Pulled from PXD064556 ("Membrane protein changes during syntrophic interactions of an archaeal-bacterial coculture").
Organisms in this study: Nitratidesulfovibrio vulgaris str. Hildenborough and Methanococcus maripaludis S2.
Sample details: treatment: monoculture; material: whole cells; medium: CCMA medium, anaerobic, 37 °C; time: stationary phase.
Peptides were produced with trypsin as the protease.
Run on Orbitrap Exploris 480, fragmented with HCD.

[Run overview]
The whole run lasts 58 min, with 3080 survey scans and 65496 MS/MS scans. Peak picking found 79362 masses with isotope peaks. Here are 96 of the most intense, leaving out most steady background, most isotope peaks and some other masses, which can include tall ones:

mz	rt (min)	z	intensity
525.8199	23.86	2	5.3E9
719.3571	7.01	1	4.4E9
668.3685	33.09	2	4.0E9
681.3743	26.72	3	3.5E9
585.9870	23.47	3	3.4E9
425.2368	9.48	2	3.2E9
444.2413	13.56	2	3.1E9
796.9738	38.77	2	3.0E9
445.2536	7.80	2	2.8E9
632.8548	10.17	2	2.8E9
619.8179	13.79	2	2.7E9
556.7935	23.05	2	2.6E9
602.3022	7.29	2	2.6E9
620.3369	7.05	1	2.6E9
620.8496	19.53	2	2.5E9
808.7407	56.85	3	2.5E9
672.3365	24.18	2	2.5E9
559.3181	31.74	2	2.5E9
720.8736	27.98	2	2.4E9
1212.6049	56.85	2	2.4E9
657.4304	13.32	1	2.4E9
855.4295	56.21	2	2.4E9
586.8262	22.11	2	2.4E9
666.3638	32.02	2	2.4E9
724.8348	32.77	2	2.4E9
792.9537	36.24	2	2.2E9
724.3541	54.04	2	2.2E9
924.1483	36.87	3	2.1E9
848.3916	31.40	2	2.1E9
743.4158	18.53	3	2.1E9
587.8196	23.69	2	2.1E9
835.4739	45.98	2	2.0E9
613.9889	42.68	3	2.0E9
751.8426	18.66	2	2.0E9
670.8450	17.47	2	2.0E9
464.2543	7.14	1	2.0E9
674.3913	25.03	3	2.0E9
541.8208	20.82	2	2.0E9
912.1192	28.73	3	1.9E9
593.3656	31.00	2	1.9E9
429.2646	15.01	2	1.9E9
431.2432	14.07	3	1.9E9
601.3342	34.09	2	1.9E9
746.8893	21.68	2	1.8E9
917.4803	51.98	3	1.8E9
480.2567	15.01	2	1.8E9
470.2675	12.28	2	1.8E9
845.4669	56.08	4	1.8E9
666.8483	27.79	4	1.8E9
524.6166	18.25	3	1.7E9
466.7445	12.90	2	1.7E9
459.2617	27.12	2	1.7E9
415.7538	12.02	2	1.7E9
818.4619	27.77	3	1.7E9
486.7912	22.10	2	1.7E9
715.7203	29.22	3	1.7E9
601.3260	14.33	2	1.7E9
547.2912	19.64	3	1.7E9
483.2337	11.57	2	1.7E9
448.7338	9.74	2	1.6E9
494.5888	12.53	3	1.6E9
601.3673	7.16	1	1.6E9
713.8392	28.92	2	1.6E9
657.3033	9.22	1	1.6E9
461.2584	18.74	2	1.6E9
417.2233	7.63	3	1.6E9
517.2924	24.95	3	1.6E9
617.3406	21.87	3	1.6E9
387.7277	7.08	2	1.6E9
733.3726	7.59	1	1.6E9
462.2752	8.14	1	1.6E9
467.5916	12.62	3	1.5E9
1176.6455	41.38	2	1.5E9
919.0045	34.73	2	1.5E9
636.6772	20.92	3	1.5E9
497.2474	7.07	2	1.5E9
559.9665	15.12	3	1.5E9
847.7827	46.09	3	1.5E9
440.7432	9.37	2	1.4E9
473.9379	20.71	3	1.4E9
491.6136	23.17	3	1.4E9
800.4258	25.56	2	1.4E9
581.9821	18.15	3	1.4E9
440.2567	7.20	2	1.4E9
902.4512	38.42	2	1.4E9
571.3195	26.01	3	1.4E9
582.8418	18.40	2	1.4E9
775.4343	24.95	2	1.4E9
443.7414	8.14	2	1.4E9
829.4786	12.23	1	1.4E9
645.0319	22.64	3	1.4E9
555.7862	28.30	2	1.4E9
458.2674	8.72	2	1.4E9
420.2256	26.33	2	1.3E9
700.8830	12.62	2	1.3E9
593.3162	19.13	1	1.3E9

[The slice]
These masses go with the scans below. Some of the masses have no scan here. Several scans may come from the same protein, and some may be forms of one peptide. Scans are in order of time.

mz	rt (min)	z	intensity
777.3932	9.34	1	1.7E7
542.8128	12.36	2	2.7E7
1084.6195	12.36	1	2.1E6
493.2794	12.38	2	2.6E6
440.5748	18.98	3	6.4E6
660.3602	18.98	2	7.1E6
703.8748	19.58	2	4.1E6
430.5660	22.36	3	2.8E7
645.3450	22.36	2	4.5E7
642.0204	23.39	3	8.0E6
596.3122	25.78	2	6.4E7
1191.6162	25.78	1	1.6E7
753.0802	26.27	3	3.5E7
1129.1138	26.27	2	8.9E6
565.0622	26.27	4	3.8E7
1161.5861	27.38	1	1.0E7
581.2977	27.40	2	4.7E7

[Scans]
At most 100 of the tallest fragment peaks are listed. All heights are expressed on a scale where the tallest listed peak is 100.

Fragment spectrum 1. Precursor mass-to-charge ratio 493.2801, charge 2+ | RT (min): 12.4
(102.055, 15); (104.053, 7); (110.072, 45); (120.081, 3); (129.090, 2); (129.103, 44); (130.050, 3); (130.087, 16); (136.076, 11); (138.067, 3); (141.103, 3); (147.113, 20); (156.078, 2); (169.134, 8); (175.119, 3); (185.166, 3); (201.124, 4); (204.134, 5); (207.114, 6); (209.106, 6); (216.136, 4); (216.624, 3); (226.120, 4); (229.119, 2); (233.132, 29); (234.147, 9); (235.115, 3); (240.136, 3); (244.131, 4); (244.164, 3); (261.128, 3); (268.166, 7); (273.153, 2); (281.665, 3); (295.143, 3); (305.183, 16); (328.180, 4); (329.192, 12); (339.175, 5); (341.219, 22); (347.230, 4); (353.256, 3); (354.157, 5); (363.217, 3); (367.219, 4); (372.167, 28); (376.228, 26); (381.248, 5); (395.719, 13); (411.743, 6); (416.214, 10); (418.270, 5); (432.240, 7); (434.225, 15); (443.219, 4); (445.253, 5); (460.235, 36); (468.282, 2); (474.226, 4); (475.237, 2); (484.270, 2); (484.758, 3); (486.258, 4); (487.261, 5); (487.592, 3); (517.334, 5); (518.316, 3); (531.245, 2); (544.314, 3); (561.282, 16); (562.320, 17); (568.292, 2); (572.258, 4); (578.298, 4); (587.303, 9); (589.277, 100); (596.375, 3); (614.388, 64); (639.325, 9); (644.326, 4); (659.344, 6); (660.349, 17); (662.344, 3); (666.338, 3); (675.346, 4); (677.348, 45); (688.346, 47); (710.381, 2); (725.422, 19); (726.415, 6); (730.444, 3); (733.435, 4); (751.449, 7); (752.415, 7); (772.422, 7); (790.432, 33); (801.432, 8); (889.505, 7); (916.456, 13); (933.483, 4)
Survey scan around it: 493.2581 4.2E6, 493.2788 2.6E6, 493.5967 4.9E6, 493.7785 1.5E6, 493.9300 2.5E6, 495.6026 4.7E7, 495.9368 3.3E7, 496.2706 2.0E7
Suggested sequence: YAHPVALSK
Assignment confidence: very high
From: Glutamate N-acetyltransferase (argJ, P62065)
Annotated peaks: 110.07: Imm-H, 129.10: y1-H2O, 130.09: y1-NH3, 136.08: Imm-Y, 147.11: y1, 201.12: y4-NH3^2, 207.11: a2, 216.14: y2-H2O, 234.15: y2, 235.12: b4^2, 268.17: int PVA, 347.23: y3, 354.16: b3-H2O, 367.22: y7-H2O^2, 372.17: b3, 376.23: y7^2, 381.25: int PVAL, 411.74: y8^2, 418.27: y4, 468.28: int PVALS, 484.27: parent-H2O^2, 484.76: parent-NH3^2, 517.33: y5, 568.29: b5, 596.38: y6-H2O, 614.39: y6, 639.33: b6, 733.44: y7-H2O, 751.45: y7, 752.42: b7

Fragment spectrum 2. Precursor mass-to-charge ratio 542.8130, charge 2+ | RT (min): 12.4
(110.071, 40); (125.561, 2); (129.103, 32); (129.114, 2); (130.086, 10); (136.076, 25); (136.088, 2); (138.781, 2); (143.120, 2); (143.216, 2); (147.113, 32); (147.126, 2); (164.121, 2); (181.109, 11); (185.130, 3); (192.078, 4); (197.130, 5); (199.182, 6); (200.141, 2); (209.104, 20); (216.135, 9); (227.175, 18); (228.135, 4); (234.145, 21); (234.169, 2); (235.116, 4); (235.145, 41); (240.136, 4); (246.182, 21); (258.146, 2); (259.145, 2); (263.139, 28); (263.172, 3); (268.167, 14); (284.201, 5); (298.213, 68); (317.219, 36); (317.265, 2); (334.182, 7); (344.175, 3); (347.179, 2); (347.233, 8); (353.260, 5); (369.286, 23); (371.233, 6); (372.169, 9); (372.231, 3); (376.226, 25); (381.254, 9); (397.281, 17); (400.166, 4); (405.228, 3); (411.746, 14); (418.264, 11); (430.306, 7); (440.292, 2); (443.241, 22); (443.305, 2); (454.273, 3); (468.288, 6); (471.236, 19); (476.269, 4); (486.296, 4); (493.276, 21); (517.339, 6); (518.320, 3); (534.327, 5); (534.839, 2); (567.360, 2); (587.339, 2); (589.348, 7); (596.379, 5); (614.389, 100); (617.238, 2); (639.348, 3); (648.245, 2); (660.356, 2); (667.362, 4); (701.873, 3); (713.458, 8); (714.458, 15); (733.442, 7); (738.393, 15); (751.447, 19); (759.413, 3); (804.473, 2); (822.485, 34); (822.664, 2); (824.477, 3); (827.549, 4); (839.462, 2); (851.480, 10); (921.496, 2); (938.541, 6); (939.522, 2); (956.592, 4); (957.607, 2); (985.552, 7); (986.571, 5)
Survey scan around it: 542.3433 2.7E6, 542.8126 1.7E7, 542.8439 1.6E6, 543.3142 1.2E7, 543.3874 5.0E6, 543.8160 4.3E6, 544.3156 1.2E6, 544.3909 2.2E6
Compared with scan 1, this peptide measures about 99.07 Da heavier. The two peak together, so the shorter may have broken off the longer in the ion source. Shared peaks include that scan's y2, y3, y4, y5, y6, y7, y7^2 and y8^2. Shifted by that mass: that scan's b3 to 471.24 (b4 here), b5 to 667.36 (b6 here), b6 to 738.39 (b7 here), b7 to 851.48 (b8 here).
Suggested sequence: VYAHPVALSK
Assignment confidence: very high
From: Glutamate N-acetyltransferase (argJ, P62065)
Annotated peaks: 110.07: Imm-H, 129.10: y1-H2O, 130.09: y1-NH3, 136.08: Imm-Y, 147.11: y1, 181.11: int AH-CO, 185.13: int AL, 197.13: int PV, 209.10: int AH, 216.14: y2-H2O, 234.15: y2, 235.15: a2, 263.14: b2, 268.17: int PVA, 347.23: y3, 372.17: int YAH, 376.23: y7^2, 381.25: int PVAL, 405.23: int AHPV, 411.75: y8^2, 418.26: y4, 443.24: a4, 471.24: b4, 493.28: y9^2, 517.34: y5, 596.38: y6-H2O, 614.39: y6, 667.36: b6, 733.44: y7-H2O, 738.39: b7, 751.45: y7, 804.47: y8-H2O, 822.49: y8, 851.48: b8, 985.55: y9

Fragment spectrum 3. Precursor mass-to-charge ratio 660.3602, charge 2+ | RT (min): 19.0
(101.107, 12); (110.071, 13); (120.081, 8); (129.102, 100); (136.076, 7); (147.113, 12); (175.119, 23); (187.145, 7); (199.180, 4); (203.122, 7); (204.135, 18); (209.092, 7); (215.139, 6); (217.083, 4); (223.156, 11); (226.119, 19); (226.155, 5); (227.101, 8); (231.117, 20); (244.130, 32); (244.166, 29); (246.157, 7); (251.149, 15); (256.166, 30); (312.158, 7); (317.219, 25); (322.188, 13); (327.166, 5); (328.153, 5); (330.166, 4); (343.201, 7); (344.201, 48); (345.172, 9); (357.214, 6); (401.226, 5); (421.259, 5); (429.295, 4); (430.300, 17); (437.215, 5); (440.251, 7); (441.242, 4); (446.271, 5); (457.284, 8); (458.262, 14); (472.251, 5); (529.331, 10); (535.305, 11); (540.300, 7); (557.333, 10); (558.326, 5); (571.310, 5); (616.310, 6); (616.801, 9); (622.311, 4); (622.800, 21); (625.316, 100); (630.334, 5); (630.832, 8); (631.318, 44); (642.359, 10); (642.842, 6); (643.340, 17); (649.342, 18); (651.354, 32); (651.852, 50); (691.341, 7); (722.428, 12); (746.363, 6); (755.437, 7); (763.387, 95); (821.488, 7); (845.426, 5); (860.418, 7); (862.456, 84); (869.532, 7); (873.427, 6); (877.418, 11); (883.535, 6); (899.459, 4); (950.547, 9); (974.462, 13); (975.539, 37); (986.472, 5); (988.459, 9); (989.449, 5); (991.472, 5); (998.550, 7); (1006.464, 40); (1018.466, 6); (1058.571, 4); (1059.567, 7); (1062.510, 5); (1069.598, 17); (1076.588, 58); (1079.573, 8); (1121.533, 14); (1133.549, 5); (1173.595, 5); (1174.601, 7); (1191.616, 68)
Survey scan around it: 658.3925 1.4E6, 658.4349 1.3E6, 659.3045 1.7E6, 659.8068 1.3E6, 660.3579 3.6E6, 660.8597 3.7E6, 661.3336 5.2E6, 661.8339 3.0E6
Suggested sequence: KDTLVNNNVFR
Assignment confidence: very high
From: Glutamate N-acetyltransferase (argJ, P62065)
Annotated peaks: 101.11: a1, 120.08: Imm-F, 175.12: y1, 187.15: int TL-CO, 215.14: int TL, 217.08: int DT, 226.12: b2-H2O, 227.10: b2-NH3, 244.13: b2, 312.16: int DTL-H2O, 322.19: y2, 327.17: b3-H2O, 328.15: b3-NH3, 330.17: int DTL, 421.26: y3, 440.25: b4-H2O, 458.26: b4, 535.31: y4, 540.30: b5-NH3, 557.33: b5, 649.34: y5, 651.35: parent-H2O^2, 651.85: parent-NH3^2, 746.36: y6-NH3, 763.39: y6, 845.43: y7-NH3, 862.46: y7, 899.46: b8, 975.54: y8, 1058.57: y9-H2O, 1059.57: y9-NH3, 1076.59: y9, 1173.60: y10-H2O, 1191.62: y10

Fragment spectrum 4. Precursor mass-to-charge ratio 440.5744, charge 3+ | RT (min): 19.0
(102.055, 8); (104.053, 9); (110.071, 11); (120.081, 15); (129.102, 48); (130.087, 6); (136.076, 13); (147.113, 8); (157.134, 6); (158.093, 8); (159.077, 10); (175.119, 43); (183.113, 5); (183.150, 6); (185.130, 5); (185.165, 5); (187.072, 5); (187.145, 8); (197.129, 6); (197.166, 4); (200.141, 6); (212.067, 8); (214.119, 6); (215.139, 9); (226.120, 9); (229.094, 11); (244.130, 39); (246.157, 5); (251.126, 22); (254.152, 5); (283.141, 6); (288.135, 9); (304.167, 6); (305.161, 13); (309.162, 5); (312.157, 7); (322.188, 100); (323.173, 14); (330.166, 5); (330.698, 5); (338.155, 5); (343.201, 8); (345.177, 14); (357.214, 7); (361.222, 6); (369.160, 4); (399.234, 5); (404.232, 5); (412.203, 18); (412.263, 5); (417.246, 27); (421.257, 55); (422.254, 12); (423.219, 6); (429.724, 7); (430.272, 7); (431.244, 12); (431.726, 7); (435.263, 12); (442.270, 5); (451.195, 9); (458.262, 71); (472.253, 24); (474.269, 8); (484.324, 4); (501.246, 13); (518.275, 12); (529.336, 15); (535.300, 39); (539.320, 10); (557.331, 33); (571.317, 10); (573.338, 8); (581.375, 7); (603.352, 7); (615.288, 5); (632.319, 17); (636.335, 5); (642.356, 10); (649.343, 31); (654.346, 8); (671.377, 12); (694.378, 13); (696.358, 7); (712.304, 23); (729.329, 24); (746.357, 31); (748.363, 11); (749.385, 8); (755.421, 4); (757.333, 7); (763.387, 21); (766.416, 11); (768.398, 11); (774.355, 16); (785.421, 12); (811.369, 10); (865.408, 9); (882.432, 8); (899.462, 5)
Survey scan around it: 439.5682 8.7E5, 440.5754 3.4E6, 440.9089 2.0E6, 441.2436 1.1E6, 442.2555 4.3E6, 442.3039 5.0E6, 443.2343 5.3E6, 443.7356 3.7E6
Same neutral mass as scan 3, in a different charge state and at about the same time. Recurring here: scan 3's b5, b8, y1, y2, y3, y4, y5 and y6.
Suggested sequence: KDTLVNNNVFR
Assignment confidence: very high
From: Glutamate N-acetyltransferase (argJ, P62065)
Annotated peaks: 120.08: Imm-F, 158.09: y1-NH3, 175.12: y1, 187.15: int TL-CO, 197.13: int TL-H2O, 214.12: int VN, 215.14: int TL, 226.12: b2-H2O, 229.09: int NN, 244.13: b2, 305.16: y2-NH3, 312.16: int DTL-H2O, 322.19: y2, 330.17: int DTL, 345.18: b3, 404.23: y3-NH3, 421.26: y3, 423.22: y7-NH3^2, 458.26: b4, 518.28: y4-NH3, 529.34: a5, 535.30: y4, 539.32: b5-H2O, 557.33: b5, 632.32: y5-NH3, 649.34: y5, 654.35: b6-NH3, 671.38: b6, 746.36: y6-NH3, 763.39: y6, 768.40: b7-NH3, 785.42: b7, 882.43: b8-NH3, 899.46: b8

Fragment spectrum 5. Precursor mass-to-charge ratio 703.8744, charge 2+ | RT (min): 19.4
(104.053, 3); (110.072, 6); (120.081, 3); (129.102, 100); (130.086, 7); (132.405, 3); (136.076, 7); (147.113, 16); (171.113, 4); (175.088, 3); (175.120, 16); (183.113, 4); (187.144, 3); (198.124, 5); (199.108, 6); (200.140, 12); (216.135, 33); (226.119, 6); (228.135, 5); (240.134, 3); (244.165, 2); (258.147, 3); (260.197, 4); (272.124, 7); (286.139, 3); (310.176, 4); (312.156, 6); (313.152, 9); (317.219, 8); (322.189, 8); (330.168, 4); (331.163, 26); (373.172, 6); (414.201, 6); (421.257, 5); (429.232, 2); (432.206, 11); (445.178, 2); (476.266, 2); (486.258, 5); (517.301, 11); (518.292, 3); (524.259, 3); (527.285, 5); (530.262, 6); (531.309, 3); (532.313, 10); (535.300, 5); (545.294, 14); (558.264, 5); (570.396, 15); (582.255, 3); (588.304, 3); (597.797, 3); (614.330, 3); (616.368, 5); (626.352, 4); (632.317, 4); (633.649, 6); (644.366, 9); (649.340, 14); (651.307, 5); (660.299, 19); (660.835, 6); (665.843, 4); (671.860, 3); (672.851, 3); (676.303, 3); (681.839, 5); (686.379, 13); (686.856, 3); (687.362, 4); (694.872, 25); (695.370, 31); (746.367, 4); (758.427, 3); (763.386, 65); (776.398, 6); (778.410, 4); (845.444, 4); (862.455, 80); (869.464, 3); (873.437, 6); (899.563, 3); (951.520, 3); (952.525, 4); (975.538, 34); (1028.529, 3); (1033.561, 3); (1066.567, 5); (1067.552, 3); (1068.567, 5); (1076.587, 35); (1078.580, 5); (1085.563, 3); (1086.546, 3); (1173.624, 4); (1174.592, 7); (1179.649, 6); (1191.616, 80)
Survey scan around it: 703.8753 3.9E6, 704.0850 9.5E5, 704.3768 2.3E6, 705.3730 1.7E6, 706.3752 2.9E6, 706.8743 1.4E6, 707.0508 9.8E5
Relative to scan 3, this peptide measures about 87.03 Da heavier. The peaks in common include that scan's y3, y4, y5, y6, y7, y8, y9 and y10. Moved by the same mass: that scan's b2 to 331.16 (b3 here), b4 to 545.29 (b5 here), b5 to 644.37 (b6 here).
Suggested sequence: SKDTLVNNNVFR
Assignment confidence: very high
From: Glutamate N-acetyltransferase (argJ, P62065)
Annotated peaks: 120.08: Imm-F, 175.12: y1, 198.12: b2-H2O, 199.11: b2-NH3, 216.14: b2, 312.16: int DTL-H2O, 313.15: b3-H2O, 322.19: y2, 330.17: int DTL, 331.16: b3, 414.20: b4-H2O, 421.26: y3, 432.21: b4, 517.30: a5, 527.29: b5-H2O, 535.30: y4, 545.29: b5, 616.37: a6, 626.35: b6-H2O, 632.32: y5-NH3, 644.37: b6, 649.34: y5, 694.87: parent-H2O^2, 695.37: parent-H2O^2+i, 746.37: y6-NH3, 763.39: y6, 862.46: y7, 975.54: y8, 1067.55: b10-H2O, 1076.59: y9, 1085.56: b10, 1174.59: y10-NH3, 1191.62: y10

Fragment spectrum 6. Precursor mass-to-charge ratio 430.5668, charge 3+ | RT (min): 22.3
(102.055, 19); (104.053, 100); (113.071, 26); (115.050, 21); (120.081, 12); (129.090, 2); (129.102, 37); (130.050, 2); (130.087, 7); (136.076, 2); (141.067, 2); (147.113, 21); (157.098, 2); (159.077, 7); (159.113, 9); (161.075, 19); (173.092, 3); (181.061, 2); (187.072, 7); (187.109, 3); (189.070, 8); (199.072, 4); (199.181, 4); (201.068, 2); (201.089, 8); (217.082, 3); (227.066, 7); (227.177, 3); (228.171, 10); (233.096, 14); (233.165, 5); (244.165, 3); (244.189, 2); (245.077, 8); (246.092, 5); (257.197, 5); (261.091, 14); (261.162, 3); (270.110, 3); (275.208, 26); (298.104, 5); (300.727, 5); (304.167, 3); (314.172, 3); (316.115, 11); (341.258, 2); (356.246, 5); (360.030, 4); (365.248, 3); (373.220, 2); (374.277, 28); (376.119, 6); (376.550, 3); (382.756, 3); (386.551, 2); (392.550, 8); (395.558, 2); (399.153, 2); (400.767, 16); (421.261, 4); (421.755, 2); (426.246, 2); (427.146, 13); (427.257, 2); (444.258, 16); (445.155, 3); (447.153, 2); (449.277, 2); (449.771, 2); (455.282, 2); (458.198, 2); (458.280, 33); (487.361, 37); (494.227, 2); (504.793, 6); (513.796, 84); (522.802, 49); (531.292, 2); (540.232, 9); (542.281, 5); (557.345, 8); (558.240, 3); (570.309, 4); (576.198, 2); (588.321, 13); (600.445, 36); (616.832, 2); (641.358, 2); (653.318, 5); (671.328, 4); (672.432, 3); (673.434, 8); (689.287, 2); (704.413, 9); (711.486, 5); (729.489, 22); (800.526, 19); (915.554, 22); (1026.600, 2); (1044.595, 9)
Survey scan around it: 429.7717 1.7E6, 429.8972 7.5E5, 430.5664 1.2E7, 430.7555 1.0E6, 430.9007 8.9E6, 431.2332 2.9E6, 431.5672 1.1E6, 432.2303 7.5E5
Suggested sequence: GGMEDAELLVKK
Assignment confidence: very high
From: Glutamate N-acetyltransferase (argJ, P62065)
Annotated peaks: 102.06: Imm-E, 104.05: Imm-M, 115.05: b2, 129.10: y1-H2O, 130.09: y1-NH3, 147.11: y1, 159.08: int DA-CO, 161.08: int GM-CO, 173.09: int AE-CO, 187.07: int DA, 189.07: int GM, 199.18: int LL-CO, 201.09: int AE, 217.08: int ED-CO, 227.07: int ED-H2O, 227.18: int LL, 228.17: int VK, 233.10: int ME-CO, 245.08: int ED, 246.09: b3, 257.20: y2-H2O, 261.09: int ME, 275.21: y2, 298.10: int EDA-H2O, 300.73: y5^2, 314.17: int AEL, 316.12: int EDA, 341.26: int LVK, 356.25: y6-H2O^2, 365.25: y6^2, 374.28: y3, 376.12: int MED, 392.55: y10^3, 400.77: y7^2, 427.26: int AELL, 445.16: int EDAE, 447.15: int MEDA, 449.28: y8-H2O^2, 449.77: y8-NH3^2, 458.28: y8^2, 487.36: y4, 513.80: y9-H2O^2, 522.80: y9^2, 588.32: y10^2, 600.45: y5, 616.83: y11^2, 729.49: y6, 800.53: y7, 915.55: y8, 1044.60: y9
Further peaks fit a co-eluting peptide: GVFLATPR/2 at m/z 430.76, with 157.10: b2, 304.17: b3, 373.22: y3, 444.26: y4, 557.35: y5, 704.41: y6

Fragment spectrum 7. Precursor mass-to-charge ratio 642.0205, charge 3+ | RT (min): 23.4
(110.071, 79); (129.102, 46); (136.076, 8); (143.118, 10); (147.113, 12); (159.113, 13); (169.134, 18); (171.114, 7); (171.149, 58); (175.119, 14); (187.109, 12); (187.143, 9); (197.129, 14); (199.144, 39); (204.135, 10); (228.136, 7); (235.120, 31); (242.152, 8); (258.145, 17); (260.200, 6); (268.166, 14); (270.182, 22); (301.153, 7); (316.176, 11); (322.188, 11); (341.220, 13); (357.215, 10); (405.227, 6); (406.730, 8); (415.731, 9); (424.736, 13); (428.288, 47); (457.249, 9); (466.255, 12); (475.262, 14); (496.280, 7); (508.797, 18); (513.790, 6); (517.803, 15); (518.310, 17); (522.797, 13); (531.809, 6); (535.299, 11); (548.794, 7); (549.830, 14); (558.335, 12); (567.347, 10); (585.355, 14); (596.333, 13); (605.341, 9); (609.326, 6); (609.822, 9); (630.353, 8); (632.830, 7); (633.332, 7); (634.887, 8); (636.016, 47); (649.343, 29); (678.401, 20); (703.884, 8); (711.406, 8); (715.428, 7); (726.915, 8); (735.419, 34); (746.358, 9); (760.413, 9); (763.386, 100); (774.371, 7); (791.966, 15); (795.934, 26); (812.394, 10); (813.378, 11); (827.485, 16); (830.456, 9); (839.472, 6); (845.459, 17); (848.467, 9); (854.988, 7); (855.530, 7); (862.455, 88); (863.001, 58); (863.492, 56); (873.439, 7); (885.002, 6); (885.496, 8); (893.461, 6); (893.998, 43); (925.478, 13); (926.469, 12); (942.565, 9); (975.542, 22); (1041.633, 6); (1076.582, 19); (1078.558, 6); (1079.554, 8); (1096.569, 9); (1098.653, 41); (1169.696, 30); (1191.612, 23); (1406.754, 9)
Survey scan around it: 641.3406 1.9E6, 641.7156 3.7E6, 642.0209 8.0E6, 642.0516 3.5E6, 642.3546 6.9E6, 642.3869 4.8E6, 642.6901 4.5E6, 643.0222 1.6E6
Relative to scan 5, the neutral mass is about 517.31 Da heavier. Shared peaks include scan 5's y2, y4, y5, y6, y7, y8, y9 and y10. Moved by the same mass: that scan's b3 to 848.47 (b8 here).
Suggested sequence: HPVALSKDTLVNNNVFR
Assignment confidence: very high
From: Glutamate N-acetyltransferase (argJ, P62065)
Annotated peaks: 110.07: Imm-H, 143.12: int VA-CO, 169.13: int PV-CO, 171.11: int VA, 175.12: y1, 197.13: int PV, 235.12: b2, 268.17: int PVA, 316.18: b3-H2O, 322.19: y2, 405.23: b4, 415.73: b8-H2O^2, 424.74: b8^2, 466.26: b9-H2O^2, 475.26: b9^2, 518.31: b5, 522.80: b10-H2O^2, 531.81: b10^2, 535.30: y4, 596.33: y16^3, 605.34: b6, 636.02: parent-H2O^3, 649.34: y5, 703.88: y12^2, 715.43: b7-H2O, 746.36: y6-NH3, 760.41: y13^2, 763.39: y6, 795.93: y14^2, 830.46: b8-H2O, 845.46: y15^2, 848.47: b8, 862.46: y7, 885.00: y16-H2O^2, 885.50: y16-NH3^2, 894.00: y16^2, 975.54: y8, 1076.58: y9, 1191.61: y10, 1406.75: y12

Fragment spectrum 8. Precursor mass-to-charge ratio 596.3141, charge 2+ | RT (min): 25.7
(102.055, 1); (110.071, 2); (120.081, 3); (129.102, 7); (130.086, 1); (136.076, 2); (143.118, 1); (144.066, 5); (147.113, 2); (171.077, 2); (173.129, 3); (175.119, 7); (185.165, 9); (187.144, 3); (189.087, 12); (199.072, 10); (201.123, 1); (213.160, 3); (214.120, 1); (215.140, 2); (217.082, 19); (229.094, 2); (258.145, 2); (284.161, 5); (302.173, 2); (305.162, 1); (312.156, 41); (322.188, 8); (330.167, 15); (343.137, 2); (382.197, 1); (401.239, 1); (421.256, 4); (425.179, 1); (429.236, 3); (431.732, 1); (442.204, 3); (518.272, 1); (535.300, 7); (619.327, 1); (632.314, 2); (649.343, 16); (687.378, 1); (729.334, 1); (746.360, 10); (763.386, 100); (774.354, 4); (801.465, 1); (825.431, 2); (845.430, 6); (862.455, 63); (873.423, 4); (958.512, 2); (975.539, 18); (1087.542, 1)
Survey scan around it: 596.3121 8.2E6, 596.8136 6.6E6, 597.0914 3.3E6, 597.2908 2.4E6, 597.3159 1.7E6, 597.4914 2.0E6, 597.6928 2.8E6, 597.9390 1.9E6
Relative to scan 4, the neutral mass is about 128.09 Da lighter. The peaks in common include that scan's y1, y2, y3, y4, y5 and y6. Shifted by that mass: that scan's b3 to 217.08 (b2 here), b4 to 330.17 (b3 here), b5 to 429.24 (b4 here).
Suggested sequence: DTLVNNNVFR
Assignment confidence: very high
From: Glutamate N-acetyltransferase (argJ, P62065)
Annotated peaks: 120.08: Imm-F, 175.12: y1, 185.17: int LV-CO, 187.14: int TL-CO, 189.09: a2, 199.07: b2-H2O, 213.16: int LV, 214.12: int VN, 215.14: int TL, 217.08: b2, 229.09: int NN, 302.17: a3, 305.16: y2-NH3, 312.16: b3-H2O, 322.19: y2, 330.17: b3, 343.14: int NNN, 382.20: y6^2, 401.24: a4, 421.26: y3, 429.24: b4, 431.73: y7^2, 442.20: int VNNN, 518.27: y4-NH3, 535.30: y4, 632.31: y5-NH3, 649.34: y5, 746.36: y6-NH3, 763.39: y6, 845.43: y7-NH3, 862.46: y7, 958.51: y8-NH3, 975.54: y8

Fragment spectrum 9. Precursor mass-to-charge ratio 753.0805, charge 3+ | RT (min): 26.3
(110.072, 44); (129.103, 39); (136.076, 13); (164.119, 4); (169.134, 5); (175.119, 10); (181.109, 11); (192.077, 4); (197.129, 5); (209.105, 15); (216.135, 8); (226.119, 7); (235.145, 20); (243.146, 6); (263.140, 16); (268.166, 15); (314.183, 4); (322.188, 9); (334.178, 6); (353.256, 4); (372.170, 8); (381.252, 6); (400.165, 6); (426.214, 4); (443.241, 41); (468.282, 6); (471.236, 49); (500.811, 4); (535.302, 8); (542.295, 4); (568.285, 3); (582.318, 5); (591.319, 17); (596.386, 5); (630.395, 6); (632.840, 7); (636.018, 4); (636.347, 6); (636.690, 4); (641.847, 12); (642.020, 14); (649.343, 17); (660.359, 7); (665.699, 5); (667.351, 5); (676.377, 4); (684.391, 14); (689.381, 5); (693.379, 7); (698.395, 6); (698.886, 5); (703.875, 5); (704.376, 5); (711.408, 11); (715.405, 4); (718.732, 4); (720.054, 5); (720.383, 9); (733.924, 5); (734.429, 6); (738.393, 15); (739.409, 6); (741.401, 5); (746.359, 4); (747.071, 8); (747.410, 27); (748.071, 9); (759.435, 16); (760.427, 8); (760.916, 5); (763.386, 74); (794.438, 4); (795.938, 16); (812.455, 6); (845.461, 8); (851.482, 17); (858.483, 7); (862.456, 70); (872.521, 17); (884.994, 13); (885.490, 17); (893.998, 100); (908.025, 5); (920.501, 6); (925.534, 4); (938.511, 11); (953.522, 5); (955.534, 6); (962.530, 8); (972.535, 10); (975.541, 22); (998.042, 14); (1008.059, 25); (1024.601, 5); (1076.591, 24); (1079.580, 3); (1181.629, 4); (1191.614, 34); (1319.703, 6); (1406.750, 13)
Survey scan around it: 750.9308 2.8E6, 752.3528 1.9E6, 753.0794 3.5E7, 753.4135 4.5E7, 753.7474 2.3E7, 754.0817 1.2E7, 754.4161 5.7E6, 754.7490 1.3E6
Against scan 7, this peptide measures about 333.18 Da heavier. The peaks in common include scan 7's y9, y10, y12, y12^2, y13^2, y14^2, y15^2 and y16^2. Moved by the same mass, divided by the ion's charge: that scan's b4 to 738.39 (b7 here), b5 to 851.48 (b8 here), b6 to 938.51 (b9 here), b8 to 1181.63 (b11 here), b8^2 to 591.32 (b11^2 here).
Suggested sequence: VYAHPVALSKDTLVNNNVFR
Assignment confidence: very high
From: Glutamate N-acetyltransferase (argJ, P62065)
Annotated peaks: 110.07: Imm-H, 136.08: Imm-Y, 169.13: int PV-CO, 175.12: y1, 181.11: int AH-CO, 197.13: int PV, 209.11: int AH, 216.14: int SK, 235.15: a2, 263.14: b2, 268.17: int PVA, 322.19: y2, 334.18: b3, 372.17: int YAH, 381.25: int PVAL, 443.24: a4, 468.28: int PVALS, 471.24: b4, 535.30: y4, 568.29: b5, 582.32: b11-H2O^2, 591.32: b11^2, 632.84: b12-H2O^2, 641.85: b12^2, 642.02: y17^3, 649.34: y5, 660.36: y11^2, 665.70: y18^3, 667.35: b6, 689.38: b13-H2O^2, 698.40: b13^2, 703.88: y12^2, 704.38: y12^2+i, 720.05: y19^3, 720.38: b7-H2O, 738.39: b7, 739.41: b14-NH3^2, 746.36: y6-NH3, 747.07: parent-H2O^3, 747.41: parent-NH3^3, 760.43: y13^2, 763.39: y6, 795.94: y14^2, 845.46: y15^2, 851.48: b8, 862.46: y7, 884.99: y16-H2O^2, 885.49: y16-NH3^2, 894.00: y16^2, 920.50: b9-H2O, 938.51: b9, 953.52: y17-H2O^2, 962.53: y17^2, 975.54: y8, 998.04: y18^2, 1076.59: y9, 1079.58: y19^2, 1181.63: b11, 1191.61: y10, 1319.70: y11, 1406.75: y12
Further peaks fit a co-eluting peptide: NKAEVKEELSEKIETLQLR/3 at m/z 753.09, with 243.15: b2, 314.18: b3, 542.30: b5, 630.40: y5, 759.44: y6, 872.52: y7

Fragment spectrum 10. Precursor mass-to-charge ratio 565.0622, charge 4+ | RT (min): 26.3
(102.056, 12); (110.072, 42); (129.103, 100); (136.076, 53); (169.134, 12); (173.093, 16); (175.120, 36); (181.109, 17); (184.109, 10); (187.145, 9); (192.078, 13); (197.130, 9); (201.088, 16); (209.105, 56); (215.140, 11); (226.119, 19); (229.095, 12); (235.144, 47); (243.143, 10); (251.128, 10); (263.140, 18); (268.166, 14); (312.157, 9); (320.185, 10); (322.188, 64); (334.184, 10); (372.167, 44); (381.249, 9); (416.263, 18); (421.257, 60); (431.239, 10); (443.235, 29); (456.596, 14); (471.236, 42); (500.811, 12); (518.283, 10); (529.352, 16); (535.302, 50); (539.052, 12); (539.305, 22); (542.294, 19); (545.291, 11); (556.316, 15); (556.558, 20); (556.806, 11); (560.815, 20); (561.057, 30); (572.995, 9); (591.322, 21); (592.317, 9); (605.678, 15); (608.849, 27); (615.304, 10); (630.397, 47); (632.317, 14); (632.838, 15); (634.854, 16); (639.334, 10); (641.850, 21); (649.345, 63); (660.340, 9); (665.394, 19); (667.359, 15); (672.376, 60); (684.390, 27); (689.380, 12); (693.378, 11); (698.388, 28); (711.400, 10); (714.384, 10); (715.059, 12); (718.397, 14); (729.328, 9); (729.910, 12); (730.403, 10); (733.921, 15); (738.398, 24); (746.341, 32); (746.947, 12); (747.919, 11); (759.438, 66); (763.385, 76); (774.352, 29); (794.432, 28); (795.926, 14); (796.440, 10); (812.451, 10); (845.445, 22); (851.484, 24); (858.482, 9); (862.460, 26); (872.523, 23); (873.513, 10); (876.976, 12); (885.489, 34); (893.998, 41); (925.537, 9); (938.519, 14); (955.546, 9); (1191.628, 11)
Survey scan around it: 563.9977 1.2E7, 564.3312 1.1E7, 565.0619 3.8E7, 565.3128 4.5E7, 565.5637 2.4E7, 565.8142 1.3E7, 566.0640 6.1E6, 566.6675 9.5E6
Same neutral mass as scan 9, at another charge and at about the same time. Shared peaks include that scan's y1, y2, y4, y5, y6, y7, y10 and y16^2.
Suggested sequence: VYAHPVALSKDTLVNNNVFR
Assignment confidence: very high
From: Glutamate N-acetyltransferase (argJ, P62065)
Annotated peaks: 110.07: Imm-H, 136.08: Imm-Y, 169.13: int PV-CO, 175.12: y1, 181.11: int AH-CO, 187.15: int TL-CO, 197.13: int PV, 209.11: int AH, 215.14: int TL, 229.10: int NN, 235.14: a2, 263.14: b2, 268.17: int PVA, 322.19: y2, 334.18: b6^2, 372.17: int YAH, 381.25: int PVAL, 421.26: y3, 471.24: b4, 535.30: y4, 591.32: b11^2, 632.32: y5-NH3, 632.84: b12-H2O^2, 641.85: b12^2, 649.35: y5, 667.36: b6, 689.38: b13-H2O^2, 698.39: b13^2, 738.40: b7, 747.92: b14^2, 763.39: y6, 796.44: b15-NH3^2, 851.48: b8, 862.46: y7, 885.49: y16-NH3^2, 894.00: y16^2, 938.52: b9, 1191.63: y10
Further peaks fit a co-eluting peptide: NKAEVKEELSEKIETLQLR/4 at m/z 565.07, with 416.26: y3, 529.35: y4, 542.29: b5, 630.40: y5, 759.44: y6, 872.52: y7

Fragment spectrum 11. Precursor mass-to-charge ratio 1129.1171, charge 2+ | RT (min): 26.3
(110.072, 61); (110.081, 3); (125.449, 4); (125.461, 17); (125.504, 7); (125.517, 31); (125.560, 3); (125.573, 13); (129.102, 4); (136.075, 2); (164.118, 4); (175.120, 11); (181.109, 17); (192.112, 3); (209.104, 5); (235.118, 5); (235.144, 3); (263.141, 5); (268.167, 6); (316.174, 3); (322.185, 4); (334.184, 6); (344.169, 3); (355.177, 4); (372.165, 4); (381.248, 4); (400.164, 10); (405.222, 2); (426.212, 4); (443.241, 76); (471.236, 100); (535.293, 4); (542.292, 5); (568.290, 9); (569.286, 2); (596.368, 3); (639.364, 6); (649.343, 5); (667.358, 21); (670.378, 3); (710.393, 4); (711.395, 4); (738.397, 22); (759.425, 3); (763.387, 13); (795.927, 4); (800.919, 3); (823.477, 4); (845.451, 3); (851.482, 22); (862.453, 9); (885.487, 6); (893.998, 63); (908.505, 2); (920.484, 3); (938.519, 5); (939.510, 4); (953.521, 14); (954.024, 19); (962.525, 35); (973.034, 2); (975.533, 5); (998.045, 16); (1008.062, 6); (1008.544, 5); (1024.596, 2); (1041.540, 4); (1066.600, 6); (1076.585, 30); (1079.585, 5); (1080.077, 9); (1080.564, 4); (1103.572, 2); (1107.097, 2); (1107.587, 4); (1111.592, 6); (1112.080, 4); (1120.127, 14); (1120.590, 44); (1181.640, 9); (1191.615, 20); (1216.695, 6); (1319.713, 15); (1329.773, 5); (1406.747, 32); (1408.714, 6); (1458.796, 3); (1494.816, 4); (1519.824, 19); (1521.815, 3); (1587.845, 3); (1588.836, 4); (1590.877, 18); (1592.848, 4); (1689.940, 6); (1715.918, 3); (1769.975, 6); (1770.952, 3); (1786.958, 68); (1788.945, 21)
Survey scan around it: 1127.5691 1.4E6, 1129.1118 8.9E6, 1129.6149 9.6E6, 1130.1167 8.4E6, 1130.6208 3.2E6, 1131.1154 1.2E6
Same neutral mass as scan 9, at another charge and at about the same time. The peaks in common include scan 9's y10, y11, y12, y14^2, y16^2, y17^2, y18^2 and y19^2.
Suggested sequence: VYAHPVALSKDTLVNNNVFR
Assignment confidence: very high
From: Glutamate N-acetyltransferase (argJ, P62065)
Annotated peaks: 110.07: Imm-H, 136.08: Imm-Y, 175.12: y1, 181.11: int AH-CO, 209.10: int AH, 235.12: int HP, 235.14: a2, 263.14: b2, 268.17: int PVA, 322.19: y2, 372.17: int YAH, 381.25: int PVAL, 443.24: a4, 471.24: b4, 535.29: y4, 568.29: b5, 639.36: a6, 649.34: y5, 667.36: b6, 738.40: b7, 763.39: y6, 795.93: y14^2, 851.48: b8, 862.45: y7, 885.49: y16-NH3^2, 894.00: y16^2, 938.52: b9, 953.52: y17-H2O^2, 954.02: y17-NH3^2, 962.53: y17^2, 975.53: y8, 998.05: y18^2, 1066.60: b10, 1076.59: y9, 1079.59: y19^2, 1120.59: parent-NH3^2, 1181.64: b11, 1191.62: y10, 1319.71: y11, 1406.75: y12, 1494.82: b14, 1519.82: y13, 1590.88: y14, 1689.94: y15, 1769.98: y16-NH3, 1786.96: y16

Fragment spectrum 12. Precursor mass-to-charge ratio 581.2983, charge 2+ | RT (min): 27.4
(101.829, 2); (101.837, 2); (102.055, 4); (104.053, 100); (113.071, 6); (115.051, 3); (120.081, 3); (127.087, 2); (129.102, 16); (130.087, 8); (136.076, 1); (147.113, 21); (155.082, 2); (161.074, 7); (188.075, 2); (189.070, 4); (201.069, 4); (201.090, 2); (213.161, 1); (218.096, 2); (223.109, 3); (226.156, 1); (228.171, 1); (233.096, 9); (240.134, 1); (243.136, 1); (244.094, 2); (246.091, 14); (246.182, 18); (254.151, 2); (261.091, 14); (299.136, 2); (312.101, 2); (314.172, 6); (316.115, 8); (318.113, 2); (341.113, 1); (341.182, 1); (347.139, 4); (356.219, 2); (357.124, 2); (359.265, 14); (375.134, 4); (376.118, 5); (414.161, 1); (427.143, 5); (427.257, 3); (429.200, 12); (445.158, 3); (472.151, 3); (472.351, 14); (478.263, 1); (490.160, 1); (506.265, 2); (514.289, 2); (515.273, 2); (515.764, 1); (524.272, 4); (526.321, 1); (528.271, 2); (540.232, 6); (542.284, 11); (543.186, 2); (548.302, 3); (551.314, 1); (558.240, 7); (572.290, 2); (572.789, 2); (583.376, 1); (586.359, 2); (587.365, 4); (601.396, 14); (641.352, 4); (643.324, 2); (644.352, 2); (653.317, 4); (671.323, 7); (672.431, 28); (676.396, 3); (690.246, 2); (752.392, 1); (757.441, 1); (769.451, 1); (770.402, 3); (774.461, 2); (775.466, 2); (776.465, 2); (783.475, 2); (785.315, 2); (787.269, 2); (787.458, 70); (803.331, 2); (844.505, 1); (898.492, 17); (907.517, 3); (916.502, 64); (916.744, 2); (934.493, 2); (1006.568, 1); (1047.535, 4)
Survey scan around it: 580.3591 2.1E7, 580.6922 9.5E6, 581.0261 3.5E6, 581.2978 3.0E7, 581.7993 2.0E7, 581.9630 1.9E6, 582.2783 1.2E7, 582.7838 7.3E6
Compared with scan 6, this peptide measures about 128.10 Da lighter. Shared peaks include that scan's b2, b3 and y1. Shifted by that mass: that scan's y3 to 246.18 (y2 here), y4 to 359.27 (y3 here), y5 to 472.35 (y4 here), y6 to 601.40 (y5 here), y7 to 672.43 (y6 here).
Suggested sequence: GGMEDAELLVK
Assignment confidence: very high
From: Glutamate N-acetyltransferase (argJ, P62065)
Annotated peaks: 102.06: Imm-E, 104.05: Imm-M, 115.05: b2, 129.10: y1-H2O, 130.09: y1-NH3, 147.11: y1, 161.07: int GM-CO, 189.07: int GM, 201.09: int AE, 213.16: int LV, 218.10: a3, 228.17: y2-H2O, 233.10: int ME-CO, 243.14: int EL, 246.09: b3, 246.18: y2, 261.09: int ME, 314.17: int AEL, 316.12: int EDA, 318.11: int GME, 347.14: a4, 356.22: int ELL, 357.12: b4-H2O, 359.27: y3, 375.13: b4, 376.12: int MED, 427.26: int AELL, 429.20: int DAEL, 445.16: int EDAE, 472.15: b5-H2O, 472.35: y4, 490.16: b5, 515.27: y9-H2O^2, 515.76: y9-NH3^2, 524.27: y9^2, 543.19: b6-H2O, 572.29: parent-H2O^2, 572.79: parent-NH3^2, 583.38: y5-H2O, 601.40: y5, 672.43: y6, 690.25: b7, 769.45: y7-H2O, 785.32: b8-H2O, 787.46: y7, 803.33: b8, 898.49: y8-H2O, 916.50: y8, 1047.54: y9

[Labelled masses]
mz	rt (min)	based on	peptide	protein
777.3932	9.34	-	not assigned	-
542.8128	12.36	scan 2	VYAHPVALSK	argJ
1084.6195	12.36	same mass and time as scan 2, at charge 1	VYAHPVALSK	argJ
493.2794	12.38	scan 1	YAHPVALSK	argJ
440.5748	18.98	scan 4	KDTLVNNNVFR	argJ
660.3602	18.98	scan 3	KDTLVNNNVFR	argJ
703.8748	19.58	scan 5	SKDTLVNNNVFR	argJ
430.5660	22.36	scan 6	GGMEDAELLVKK	argJ
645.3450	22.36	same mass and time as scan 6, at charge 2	GGMEDAELLVKK	argJ
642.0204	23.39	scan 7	HPVALSKDTLVNNNVFR	argJ
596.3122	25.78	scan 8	DTLVNNNVFR	argJ
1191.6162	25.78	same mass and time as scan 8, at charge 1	DTLVNNNVFR	argJ
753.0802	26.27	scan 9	VYAHPVALSKDTLVNNNVFR	argJ
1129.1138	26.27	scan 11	VYAHPVALSKDTLVNNNVFR	argJ
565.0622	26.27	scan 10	VYAHPVALSKDTLVNNNVFR	argJ
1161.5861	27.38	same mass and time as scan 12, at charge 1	GGMEDAELLVK	argJ
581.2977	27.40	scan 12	GGMEDAELLVK	argJ

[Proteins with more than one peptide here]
- Scans 1, 2, 3, 4, 5, 6, 7, 8, 9, 10, 11 and 12: 9 peptides of Glutamate N-acetyltransferase (argJ, P62065). These scans cover residues 50-69 and 84-95 of its 408 residues.